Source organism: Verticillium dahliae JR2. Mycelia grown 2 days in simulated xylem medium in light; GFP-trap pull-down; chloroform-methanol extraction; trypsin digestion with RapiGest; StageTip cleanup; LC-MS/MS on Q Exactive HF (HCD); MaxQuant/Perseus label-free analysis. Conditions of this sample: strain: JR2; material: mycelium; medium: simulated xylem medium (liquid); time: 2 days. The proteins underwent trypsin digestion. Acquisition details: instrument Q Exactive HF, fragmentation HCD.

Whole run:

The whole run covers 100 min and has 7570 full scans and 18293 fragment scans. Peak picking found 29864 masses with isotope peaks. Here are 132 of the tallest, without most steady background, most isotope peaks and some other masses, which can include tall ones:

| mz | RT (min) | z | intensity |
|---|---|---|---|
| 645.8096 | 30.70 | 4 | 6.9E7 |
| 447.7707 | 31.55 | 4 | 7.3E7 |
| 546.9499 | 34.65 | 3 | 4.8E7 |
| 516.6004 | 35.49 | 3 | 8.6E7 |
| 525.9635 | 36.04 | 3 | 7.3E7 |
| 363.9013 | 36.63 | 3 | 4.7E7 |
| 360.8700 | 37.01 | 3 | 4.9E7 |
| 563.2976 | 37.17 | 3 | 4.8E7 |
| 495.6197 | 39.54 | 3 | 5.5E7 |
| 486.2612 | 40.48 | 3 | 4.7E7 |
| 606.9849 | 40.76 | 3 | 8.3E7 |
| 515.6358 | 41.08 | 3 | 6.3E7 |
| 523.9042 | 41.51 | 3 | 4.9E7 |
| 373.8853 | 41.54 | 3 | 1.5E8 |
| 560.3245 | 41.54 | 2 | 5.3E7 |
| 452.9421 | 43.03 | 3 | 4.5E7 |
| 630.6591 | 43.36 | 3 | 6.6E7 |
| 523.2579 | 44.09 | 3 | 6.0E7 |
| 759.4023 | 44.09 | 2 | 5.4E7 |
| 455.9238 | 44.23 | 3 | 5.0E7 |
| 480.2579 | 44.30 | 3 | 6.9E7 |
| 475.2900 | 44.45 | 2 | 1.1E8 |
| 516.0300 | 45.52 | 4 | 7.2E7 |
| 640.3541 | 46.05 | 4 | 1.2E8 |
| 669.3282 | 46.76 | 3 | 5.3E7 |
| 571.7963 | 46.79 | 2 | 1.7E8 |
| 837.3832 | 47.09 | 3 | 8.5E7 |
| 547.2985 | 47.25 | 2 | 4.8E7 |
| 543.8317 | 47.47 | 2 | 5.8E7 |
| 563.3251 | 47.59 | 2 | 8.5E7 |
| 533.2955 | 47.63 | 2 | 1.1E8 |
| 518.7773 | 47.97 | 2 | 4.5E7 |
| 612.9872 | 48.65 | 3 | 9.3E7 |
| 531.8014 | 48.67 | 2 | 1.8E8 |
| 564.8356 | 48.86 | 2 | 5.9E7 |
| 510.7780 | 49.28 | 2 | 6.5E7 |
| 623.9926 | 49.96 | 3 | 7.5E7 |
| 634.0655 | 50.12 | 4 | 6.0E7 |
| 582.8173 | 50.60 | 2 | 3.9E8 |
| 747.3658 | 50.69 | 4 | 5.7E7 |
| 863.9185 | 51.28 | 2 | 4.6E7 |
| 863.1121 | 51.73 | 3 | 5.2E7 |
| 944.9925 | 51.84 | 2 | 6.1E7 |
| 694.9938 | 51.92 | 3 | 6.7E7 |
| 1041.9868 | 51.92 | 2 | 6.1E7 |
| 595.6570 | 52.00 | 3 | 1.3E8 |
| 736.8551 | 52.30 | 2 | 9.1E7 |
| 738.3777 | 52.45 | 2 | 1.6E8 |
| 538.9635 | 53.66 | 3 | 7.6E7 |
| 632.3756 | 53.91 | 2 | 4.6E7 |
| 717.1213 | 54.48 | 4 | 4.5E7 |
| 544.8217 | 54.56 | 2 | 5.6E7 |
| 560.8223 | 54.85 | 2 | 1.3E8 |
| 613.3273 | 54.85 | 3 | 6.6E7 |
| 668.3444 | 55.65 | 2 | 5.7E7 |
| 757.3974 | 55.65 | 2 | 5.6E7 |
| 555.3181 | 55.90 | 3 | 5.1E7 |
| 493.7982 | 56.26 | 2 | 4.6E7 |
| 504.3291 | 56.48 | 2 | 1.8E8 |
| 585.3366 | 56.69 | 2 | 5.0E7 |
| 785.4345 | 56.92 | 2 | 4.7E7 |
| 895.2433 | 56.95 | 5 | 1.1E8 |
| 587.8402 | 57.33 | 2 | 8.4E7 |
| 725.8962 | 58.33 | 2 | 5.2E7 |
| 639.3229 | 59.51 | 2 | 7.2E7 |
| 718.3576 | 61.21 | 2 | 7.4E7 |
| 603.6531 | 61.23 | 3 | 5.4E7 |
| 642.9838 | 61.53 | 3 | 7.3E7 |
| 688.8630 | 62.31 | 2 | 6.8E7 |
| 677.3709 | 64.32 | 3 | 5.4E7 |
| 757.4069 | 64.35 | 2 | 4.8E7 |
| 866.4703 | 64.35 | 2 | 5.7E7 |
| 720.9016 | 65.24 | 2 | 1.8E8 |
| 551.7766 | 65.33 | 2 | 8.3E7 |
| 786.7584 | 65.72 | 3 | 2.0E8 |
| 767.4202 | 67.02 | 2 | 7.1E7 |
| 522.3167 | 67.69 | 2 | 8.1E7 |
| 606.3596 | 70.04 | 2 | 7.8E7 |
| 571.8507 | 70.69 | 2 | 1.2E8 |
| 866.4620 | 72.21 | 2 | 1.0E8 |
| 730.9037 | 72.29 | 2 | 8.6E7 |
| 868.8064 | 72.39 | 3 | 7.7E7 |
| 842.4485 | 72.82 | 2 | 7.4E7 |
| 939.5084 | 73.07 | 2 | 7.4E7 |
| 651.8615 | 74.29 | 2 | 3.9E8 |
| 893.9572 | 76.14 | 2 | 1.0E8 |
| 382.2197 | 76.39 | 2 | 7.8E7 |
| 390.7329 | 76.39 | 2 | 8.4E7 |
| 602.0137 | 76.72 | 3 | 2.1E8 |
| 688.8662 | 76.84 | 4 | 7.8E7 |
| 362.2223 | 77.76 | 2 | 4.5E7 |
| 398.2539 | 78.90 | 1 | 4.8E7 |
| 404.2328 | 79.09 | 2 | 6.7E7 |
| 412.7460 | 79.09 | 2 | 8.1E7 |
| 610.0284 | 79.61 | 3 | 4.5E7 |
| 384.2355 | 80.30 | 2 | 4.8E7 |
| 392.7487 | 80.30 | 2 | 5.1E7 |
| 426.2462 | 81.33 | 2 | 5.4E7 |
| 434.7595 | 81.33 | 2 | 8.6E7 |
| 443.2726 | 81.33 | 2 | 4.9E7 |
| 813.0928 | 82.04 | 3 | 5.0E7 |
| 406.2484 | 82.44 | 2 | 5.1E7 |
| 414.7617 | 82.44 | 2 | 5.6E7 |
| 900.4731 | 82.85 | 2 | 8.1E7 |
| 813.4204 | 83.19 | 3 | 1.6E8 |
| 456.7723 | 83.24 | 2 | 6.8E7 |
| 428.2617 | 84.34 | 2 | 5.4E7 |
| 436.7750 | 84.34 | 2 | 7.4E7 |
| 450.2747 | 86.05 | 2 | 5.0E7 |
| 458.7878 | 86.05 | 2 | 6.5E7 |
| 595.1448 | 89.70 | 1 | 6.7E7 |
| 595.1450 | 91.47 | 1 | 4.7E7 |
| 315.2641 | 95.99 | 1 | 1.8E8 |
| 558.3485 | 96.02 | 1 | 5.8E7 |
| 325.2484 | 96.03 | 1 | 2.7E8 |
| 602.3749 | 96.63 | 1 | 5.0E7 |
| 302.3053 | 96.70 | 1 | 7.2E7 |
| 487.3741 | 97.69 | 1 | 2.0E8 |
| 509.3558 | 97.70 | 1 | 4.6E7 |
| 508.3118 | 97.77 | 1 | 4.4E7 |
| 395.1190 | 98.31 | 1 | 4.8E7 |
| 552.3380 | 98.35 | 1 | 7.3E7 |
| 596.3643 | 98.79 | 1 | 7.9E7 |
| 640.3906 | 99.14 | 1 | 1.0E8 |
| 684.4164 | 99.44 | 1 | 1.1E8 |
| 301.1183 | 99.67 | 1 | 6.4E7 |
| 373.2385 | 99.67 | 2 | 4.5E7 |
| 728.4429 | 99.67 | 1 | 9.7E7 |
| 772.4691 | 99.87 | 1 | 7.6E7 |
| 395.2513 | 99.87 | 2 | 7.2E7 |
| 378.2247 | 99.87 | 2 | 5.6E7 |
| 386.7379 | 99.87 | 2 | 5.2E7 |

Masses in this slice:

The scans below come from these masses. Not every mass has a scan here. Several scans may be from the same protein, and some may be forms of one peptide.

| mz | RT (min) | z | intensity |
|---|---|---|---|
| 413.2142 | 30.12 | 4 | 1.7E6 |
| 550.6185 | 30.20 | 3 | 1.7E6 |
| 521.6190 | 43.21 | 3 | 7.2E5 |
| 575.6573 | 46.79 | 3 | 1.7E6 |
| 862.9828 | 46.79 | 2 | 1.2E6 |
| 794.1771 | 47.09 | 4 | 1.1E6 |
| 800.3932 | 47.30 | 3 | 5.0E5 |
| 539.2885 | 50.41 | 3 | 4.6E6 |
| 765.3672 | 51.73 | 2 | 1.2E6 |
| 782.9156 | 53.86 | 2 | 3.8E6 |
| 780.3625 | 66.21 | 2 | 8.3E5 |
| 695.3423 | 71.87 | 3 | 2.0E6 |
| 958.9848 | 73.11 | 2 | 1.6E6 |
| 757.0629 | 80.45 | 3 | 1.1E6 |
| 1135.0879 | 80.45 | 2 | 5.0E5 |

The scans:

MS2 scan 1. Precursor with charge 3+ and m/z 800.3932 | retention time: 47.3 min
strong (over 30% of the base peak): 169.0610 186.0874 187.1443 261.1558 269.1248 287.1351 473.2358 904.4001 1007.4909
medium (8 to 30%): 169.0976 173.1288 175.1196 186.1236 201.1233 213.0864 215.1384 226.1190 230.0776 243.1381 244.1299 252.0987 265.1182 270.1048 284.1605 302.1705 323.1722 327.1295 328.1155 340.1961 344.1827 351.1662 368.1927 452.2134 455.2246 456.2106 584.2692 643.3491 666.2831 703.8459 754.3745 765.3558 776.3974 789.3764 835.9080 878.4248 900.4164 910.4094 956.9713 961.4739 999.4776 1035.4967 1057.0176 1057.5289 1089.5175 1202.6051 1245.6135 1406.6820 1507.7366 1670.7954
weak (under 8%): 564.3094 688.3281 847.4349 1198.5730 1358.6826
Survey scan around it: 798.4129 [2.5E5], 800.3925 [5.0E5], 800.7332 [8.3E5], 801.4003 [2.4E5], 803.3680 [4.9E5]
Suggested sequence: GQTVTIEYTGFLK(cam)DTSQPDNK (0.90)
Protein: peptidylprolyl isomerase (VDGE_00423, A0A444S8M8)
What each peak is: y2 at 261.1558 | y4 at 473.2358 | y6 at 688.3281 | y7 at 789.3764 | y8 at 904.4001 | y9 at 1089.5175 | y10 at 1202.6051 | y12 at 1406.6820 | y12(2+) at 703.8459 | y13 at 1507.7366 | y13(2+) at 754.3745 | y14 at 1670.7954 | y14(2+) at 835.9080 | y15(2+) at 900.4164 | y16(2+) at 956.9713 | y17(2+) at 1007.4909 | y18(2+) at 1057.0176 | b2 at 186.0874 | b3 at 287.1351 | y2-17 at 244.1299 | y4-18 at 455.2246 | y4-17 at 456.2106 | y5-17 at 584.2692 | b2-17 at 169.0610 | b3-18 at 269.1248 | b3-17 at 270.1048 | b4-18 at 368.1927 | b15-18(2+) at 847.4349 | int(TV-28) at 173.1288 | int(TI-28) at 187.1443 | int(TV) at 201.1233 | int(PD) at 213.0864 | int(TI) at 215.1384 | int(QP) at 226.1190 | int(DN) at 230.0776 | int(YT) at 265.1182 | int(TVT-18) at 284.1605 | int(TVT) at 302.1705 | int(PDN) at 327.1295 | int(TIE) at 344.1827

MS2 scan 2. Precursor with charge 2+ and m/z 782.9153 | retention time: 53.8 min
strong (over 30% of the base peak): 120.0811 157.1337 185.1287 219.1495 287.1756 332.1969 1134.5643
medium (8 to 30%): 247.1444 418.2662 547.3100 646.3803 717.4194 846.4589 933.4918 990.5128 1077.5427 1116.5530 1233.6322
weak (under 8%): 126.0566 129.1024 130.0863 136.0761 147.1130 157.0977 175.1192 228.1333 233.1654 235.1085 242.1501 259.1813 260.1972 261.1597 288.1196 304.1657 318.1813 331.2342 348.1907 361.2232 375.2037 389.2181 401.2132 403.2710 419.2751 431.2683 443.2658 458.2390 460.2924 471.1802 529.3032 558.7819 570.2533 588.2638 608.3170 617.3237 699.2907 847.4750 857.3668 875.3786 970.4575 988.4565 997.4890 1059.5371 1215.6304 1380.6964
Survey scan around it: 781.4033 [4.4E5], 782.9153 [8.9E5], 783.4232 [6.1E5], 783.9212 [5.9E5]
Suggested sequence: ALFVGSGSEAVESALK (0.99)
Protein: Aminotransferase (BJF96_g9728, A0AA44W8Z7)
What each peak is: y1 at 147.1130 | y2 at 260.1972 | y3 at 331.2342 | y4 at 418.2662 | y5 at 547.3100 | y6 at 646.3803 | y7 at 717.4194 | y8 at 846.4589 | y9 at 933.4918 | y10 at 990.5128 | y11 at 1077.5427 | y12 at 1134.5643 | y13 at 1233.6322 | y13(2+) at 617.3237 | y14 at 1380.6964 | b2 at 185.1287 | b3 at 332.1969 | b4 at 431.2683 | y1-18 at 129.1024 | y1-17 at 130.0863 | y5-18 at 529.3032 | y9-18(2+) at 458.2390 | y11-18 at 1059.5371 | y12-18 at 1116.5530 | y12-18(2+) at 558.7819 | y13-18 at 1215.6304 | y13-18(2+) at 608.3170 | a2 at 157.1337 | a4 at 403.2710 | int(VG) at 157.0977 | int(FV-28) at 219.1495 | int(LF-28) at 233.1654 | int(FV) at 247.1444 | int(LF) at 261.1597 | int(SEA) at 288.1196 | int(FVG) at 304.1657 | F immonium at 120.0811

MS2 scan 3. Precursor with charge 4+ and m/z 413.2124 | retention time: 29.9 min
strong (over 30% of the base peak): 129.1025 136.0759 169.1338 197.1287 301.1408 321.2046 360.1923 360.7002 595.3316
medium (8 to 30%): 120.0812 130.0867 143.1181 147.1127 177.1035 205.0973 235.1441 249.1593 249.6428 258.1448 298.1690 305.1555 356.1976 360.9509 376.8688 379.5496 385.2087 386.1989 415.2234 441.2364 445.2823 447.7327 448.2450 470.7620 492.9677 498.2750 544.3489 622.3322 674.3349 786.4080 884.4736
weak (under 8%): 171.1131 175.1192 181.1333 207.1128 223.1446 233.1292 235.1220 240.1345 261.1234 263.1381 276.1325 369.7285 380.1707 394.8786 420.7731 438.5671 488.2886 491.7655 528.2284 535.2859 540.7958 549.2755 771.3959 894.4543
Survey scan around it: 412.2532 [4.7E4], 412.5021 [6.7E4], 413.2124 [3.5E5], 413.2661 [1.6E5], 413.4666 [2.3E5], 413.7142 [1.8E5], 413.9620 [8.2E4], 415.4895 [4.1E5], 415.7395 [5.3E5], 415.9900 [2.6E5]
Suggested sequence: KVPYEGFAYPHVSR (0.85)
Protein: Aminotransferase (BJF96_g9728, A0AA44W8Z7)
What each peak is: y1 at 175.1192 | y4 at 498.2750 | y4(2+) at 249.6428 | y5 at 595.3316 | y5(2+) at 298.1690 | y7(2+) at 415.2234 | b4 at 488.2886 | F immonium at 120.0812 | Y immonium at 136.0759

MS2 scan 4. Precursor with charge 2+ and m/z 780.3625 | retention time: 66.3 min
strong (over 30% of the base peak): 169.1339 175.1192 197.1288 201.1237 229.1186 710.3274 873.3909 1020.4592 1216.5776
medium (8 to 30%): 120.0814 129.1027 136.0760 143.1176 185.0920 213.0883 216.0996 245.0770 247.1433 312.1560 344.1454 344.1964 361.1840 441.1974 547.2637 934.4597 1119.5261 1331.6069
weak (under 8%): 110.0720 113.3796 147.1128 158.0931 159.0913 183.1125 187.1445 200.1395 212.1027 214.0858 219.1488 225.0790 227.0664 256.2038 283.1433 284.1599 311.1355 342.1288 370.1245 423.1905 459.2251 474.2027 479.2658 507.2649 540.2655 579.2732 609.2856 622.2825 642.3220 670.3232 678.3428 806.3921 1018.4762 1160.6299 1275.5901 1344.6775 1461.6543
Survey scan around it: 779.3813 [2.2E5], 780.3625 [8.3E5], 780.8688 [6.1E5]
Suggested sequence: VEDPVFYYWADR (0.99)
Protein: Beta-galactosidase (BJF96_g5060, A0AA44WHX0)
What each peak is: y1 at 175.1192 | y3 at 361.1840 | y4 at 547.2637 | y5 at 710.3274 | y6 at 873.3909 | y7 at 1020.4592 | y8 at 1119.5261 | y9 at 1216.5776 | y10 at 1331.6069 | b2 at 229.1186 | b3 at 344.1454 | b4 at 441.1974 | b5 at 540.2655 | y1-17 at 158.0931 | b4-18 at 423.1905 | a2 at 201.1237 | int(PV-28) at 169.1339 | int(DP-28) at 185.0920 | int(PV) at 197.1288 | int(DP) at 213.0883 | int(VF-28) at 219.1488 | int(ED-18) at 227.0664 | int(ED) at 245.0770 | int(VF) at 247.1433 | int(DPV) at 312.1560 | int(EDP) at 342.1288 | int(PVF) at 344.1964 | int(DPVF) at 459.2251 | int(FYY) at 474.2027 | int(PVFY) at 507.2649 | int(PVFYY) at 670.3232 | F immonium at 120.0814 | Y immonium at 136.0760 | W immonium at 159.0913

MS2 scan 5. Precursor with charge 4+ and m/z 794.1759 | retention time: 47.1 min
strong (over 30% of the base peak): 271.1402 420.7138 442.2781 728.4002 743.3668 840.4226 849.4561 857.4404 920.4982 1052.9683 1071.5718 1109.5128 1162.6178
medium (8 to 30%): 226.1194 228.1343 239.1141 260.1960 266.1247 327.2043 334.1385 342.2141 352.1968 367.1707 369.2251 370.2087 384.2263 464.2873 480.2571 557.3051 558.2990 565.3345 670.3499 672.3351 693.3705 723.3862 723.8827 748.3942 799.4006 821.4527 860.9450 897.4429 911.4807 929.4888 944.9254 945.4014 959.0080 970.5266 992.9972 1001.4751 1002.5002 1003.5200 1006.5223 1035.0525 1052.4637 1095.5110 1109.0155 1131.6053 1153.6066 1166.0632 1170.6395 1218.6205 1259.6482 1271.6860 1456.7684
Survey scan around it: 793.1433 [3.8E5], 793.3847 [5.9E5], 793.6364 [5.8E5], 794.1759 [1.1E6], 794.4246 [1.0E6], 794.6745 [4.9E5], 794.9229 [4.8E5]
Suggested sequence: GVNVITHQPGTGATPTK(cm)GQTVTIEYTGFLK (0.35)
Protein: peptidylprolyl isomerase (VDGE_00423, A0A444S8M8), if the peptide is right
What each peak is: y2 at 260.1960 | y4 at 464.2873 | y5 at 565.3345 | y6 at 728.4002 | y7 at 857.4404 | y8 at 970.5266 | y9 at 1071.5718 | y10 at 1170.6395 | y11 at 1271.6860 | y13 at 1456.7684 | y28(3+) at 1006.5223 | b3 at 271.1402 | b4 at 370.2087 | b8 at 849.4561 | y7-17(2+) at 420.7138 | y10-17 at 1153.6066 | y23-17(2+) at 1218.6205 | b4-18 at 352.1968 | b9-17 at 929.4888 | a4 at 342.2141 | int(QP) at 226.1194 | int(TH) at 239.1141 | int(HQ) at 266.1247 | int(NVI) at 327.2043 | int(THQ) at 367.1707 | int(ITHQ) at 480.2571

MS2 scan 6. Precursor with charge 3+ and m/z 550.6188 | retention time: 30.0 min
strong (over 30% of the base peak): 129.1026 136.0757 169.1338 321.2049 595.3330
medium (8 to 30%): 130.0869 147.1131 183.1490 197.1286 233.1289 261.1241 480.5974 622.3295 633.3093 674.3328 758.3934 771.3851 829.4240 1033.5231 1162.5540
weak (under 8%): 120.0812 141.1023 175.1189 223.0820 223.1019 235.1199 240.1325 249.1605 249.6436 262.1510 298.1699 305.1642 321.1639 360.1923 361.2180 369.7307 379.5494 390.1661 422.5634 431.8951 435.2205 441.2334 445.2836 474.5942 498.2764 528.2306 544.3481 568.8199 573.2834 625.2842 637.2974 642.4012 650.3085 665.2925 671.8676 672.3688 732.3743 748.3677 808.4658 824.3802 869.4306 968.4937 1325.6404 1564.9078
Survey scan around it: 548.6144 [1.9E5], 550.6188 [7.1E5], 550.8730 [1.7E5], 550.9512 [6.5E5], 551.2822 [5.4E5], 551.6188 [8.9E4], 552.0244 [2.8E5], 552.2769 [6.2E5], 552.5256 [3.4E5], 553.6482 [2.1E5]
Same neutral mass as scan 3, in a different charge state and at about the same time. Recurring here: that scan's y1, y4, y4(2+), y5 and y5(2+).
Suggested sequence: KVPYEGFAYPHVSR (0.99)
Protein: Aminotransferase (BJF96_g9728, A0AA44W8Z7)
What each peak is: y1 at 175.1189 | y2 at 262.1510 | y3 at 361.2180 | y4 at 498.2764 | y4(2+) at 249.6436 | y5 at 595.3330 | y5(2+) at 298.1699 | y6 at 758.3934 | y7 at 829.4240 | y9 at 1033.5231 | y10 at 1162.5540 | y11 at 1325.6404 | y10-17(2+) at 573.2834 | int(VPY) at 360.1923 | int(PYE) at 390.1661 | int(PYEGFA) at 665.2925 | F immonium at 120.0812 | Y immonium at 136.0757

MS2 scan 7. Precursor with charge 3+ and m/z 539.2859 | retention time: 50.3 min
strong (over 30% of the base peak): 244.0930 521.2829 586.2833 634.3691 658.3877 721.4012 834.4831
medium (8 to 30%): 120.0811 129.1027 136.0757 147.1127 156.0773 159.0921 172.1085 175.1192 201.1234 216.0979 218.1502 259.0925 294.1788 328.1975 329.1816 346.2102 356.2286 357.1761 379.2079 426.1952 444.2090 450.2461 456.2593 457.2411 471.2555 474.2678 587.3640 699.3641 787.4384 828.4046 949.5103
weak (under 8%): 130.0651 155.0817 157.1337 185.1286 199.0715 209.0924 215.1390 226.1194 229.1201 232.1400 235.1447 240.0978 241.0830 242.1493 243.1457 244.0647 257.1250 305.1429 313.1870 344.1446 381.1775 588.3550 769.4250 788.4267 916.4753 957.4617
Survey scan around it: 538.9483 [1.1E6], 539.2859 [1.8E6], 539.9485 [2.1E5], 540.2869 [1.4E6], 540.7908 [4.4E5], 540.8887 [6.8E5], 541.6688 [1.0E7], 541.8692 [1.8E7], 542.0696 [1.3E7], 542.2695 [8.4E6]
Suggested sequence: no reliable match

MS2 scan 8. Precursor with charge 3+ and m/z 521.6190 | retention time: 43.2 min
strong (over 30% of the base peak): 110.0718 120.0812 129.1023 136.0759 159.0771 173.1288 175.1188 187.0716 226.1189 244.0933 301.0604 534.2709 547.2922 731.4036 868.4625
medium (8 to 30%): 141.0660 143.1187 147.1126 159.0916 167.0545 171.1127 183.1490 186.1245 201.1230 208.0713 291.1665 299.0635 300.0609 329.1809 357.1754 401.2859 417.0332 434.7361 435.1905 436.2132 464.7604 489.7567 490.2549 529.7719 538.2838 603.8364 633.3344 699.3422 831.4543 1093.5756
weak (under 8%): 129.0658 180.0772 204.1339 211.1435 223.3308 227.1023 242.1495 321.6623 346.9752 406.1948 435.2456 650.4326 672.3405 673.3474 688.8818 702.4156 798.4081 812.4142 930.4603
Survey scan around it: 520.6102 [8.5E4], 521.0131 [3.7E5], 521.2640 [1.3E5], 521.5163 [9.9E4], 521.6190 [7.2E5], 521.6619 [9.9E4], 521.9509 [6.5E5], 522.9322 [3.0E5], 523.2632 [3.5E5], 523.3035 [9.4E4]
Suggested sequence: DAGLLPQHSQDLLR (0.90)
Protein: Apopolysialoglycoprotein (BJF96_g5284, A0A444RW60)
What each peak is: y1 at 175.1188 | y3 at 401.2859 | y6 at 731.4036 | y7 at 868.4625 | y7(2+) at 434.7361 | y9 at 1093.5756 | y9(2+) at 547.2922 | y10(2+) at 603.8364 | y12(2+) at 688.8818 | b2 at 187.0716 | b3 at 244.0933 | b4 at 357.1754 | y8-18(2+) at 489.7567 | y8-17(2+) at 490.2549 | y9-18(2+) at 538.2838 | a2 at 159.0771 | a4 at 329.1809 | int(AG) at 129.0658 | int(GL-28) at 143.1187 | int(GL) at 171.1127 | int(LP-28) at 183.1490 | int(LP) at 211.1435 | int(PQ) at 226.1189 | int(AGL) at 242.1495 | H immonium at 110.0718

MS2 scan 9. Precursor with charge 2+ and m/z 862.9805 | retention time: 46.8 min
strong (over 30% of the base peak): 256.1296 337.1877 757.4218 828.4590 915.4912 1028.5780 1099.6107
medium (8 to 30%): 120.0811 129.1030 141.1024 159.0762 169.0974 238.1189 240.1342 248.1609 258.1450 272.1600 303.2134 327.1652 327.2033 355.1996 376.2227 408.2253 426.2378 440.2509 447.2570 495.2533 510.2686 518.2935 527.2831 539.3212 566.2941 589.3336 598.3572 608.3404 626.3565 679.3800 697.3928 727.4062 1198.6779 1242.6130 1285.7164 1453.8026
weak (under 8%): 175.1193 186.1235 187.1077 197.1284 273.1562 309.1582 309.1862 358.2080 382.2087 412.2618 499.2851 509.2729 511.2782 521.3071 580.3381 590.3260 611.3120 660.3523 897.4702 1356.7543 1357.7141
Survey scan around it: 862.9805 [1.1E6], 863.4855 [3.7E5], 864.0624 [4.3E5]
Suggested sequence: TGLPASVALSAPAAAAQTK (0.99)
Protein: Beta-galactosidase (BJF96_g5060, A0AA44WHX0)
What each peak is: y2 at 248.1609 | y3 at 376.2227 | y4 at 447.2570 | y5 at 518.2935 | y6 at 589.3336 | y8 at 757.4218 | y9 at 828.4590 | y10 at 915.4912 | y11 at 1028.5780 | y12 at 1099.6107 | y13 at 1198.6779 | y14 at 1285.7164 | y15 at 1356.7543 | y16 at 1453.8026 | y16(2+) at 727.4062 | b2 at 159.0762 | b3 at 272.1600 | b5 at 440.2509 | b6 at 527.2831 | b7 at 626.3565 | b8 at 697.3928 | y1-18 at 129.1030 | y3-18 at 358.2080 | y10-18 at 897.4702 | b6-18 at 509.2729 | b7-18 at 608.3404 | b8-18 at 679.3800 | a6 at 499.2851 | a7 at 598.3572 | int(PA-28) at 141.1024 | int(PA) at 169.0974 | int(SV) at 187.1077 | int(PAS-18) at 238.1189 | int(APA) at 240.1342 | int(PAS) at 256.1296 | int(ASV) at 258.1450 | int(SAPA) at 327.1652 | int(PASV) at 355.1996 | int(PAAAA) at 382.2087 | int(PASVA) at 426.2378 | int(PAAAAQ) at 510.2686 | int(PASVAL) at 539.3212

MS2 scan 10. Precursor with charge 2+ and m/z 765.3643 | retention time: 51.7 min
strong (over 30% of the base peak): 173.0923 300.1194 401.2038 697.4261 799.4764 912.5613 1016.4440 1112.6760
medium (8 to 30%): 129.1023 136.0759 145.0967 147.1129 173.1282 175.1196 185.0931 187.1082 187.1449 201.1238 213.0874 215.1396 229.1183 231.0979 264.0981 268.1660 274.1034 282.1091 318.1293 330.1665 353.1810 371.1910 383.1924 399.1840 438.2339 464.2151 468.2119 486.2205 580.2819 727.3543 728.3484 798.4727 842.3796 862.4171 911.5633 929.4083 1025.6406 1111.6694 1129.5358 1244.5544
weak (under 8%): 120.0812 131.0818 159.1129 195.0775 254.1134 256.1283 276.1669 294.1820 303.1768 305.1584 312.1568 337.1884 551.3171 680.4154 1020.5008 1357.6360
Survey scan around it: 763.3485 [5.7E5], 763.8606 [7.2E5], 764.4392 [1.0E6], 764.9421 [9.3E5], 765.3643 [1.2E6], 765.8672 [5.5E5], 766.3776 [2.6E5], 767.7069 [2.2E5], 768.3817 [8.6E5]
Suggested sequence: unassigned

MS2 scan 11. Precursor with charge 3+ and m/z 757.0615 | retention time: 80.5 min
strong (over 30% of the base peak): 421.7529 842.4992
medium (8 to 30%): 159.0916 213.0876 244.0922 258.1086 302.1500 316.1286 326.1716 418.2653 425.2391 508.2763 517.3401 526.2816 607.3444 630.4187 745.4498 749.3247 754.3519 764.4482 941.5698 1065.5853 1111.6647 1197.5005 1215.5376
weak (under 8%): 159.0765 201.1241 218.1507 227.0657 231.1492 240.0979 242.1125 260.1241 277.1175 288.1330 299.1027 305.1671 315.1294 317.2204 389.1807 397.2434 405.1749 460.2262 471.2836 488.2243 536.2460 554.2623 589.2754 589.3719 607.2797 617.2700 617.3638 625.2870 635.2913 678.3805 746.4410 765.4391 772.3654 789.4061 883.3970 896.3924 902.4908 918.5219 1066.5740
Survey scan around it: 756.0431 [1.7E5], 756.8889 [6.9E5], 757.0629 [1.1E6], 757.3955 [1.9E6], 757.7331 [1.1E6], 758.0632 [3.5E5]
Suggested sequence: TGTFFAFEQEGIVPDIVTVAK (0.99)
Protein: Aminotransferase (BJF96_g9728, A0AA44W8Z7)
What each peak is: y2 at 218.1507 | y3 at 317.2204 | y4 at 418.2653 | y5 at 517.3401 | y6 at 630.4187 | y7 at 745.4498 | y8 at 842.4992 | y8(2+) at 421.7529 | y9 at 941.5698 | y9(2+) at 471.2836 | y11 at 1111.6647 | b2 at 159.0765 | b3 at 260.1241 | b5 at 554.2623 | b6 at 625.2870 | b7 at 772.3654 | b11 at 1215.5376 | y2-17 at 201.1241 | b3-18 at 242.1125 | b4-18 at 389.1807 | b5-18 at 536.2460 | b6-18 at 607.2797 | b7-18 at 754.3519 | b8-18 at 883.3970 | b11-18 at 1197.5005 | int(PD) at 213.0876 | int(EQ-18) at 240.0979 | int(EQ) at 258.1086 | int(FE) at 277.1175 | int(QEG) at 315.1294 | int(PDI) at 326.1716 | int(FEQ) at 405.1749 | int(IVPD) at 425.2391

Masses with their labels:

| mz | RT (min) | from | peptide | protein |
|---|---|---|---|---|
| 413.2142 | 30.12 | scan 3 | KVPYEGFAYPHVSR | Aminotransferase (A0AA44W8Z7) |
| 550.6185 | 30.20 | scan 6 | KVPYEGFAYPHVSR | Aminotransferase (A0AA44W8Z7) |
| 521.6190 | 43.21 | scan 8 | DAGLLPQHSQDLLR | Apopolysialoglycoprotein (A0A444RW60) |
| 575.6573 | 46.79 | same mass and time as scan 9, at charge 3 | TGLPASVALSAPAAAAQTK | Beta-galactosidase (A0AA44WHX0) |
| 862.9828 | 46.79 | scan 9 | TGLPASVALSAPAAAAQTK | Beta-galactosidase (A0AA44WHX0) |
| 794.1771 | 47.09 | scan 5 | GVNVITHQPGTGATPTK(cm)GQTVTIEYTGFLK (only a guess) | peptidylprolyl isomerase (A0A444S8M8), if the peptide is right |
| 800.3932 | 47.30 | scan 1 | GQTVTIEYTGFLK(cam)DTSQPDNK | peptidylprolyl isomerase (A0A444S8M8) |
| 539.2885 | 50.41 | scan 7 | not assigned | - |
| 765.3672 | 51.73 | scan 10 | not assigned | - |
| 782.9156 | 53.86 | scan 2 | ALFVGSGSEAVESALK | Aminotransferase (A0AA44W8Z7) |
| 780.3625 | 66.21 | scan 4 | VEDPVFYYWADR | Beta-galactosidase (A0AA44WHX0) |
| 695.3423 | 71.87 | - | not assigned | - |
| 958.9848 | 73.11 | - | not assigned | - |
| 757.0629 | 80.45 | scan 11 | TGTFFAFEQEGIVPDIVTVAK | Aminotransferase (A0AA44W8Z7) |
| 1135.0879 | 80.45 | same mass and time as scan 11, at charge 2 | TGTFFAFEQEGIVPDIVTVAK | Aminotransferase (A0AA44W8Z7) |

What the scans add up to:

- Scans 2, 3, 6 and 11: 3 peptides of Aminotransferase (BJF96_g9728, A0AA44W8Z7). These scans cover residues 79-94, 135-148 and 236-256 of its 430 residues.
- Scans 4 and 9: 2 peptides of Beta-galactosidase (BJF96_g5060, A0AA44WHX0). These scans cover residues 44-62 and 436-447 of its 706 residues.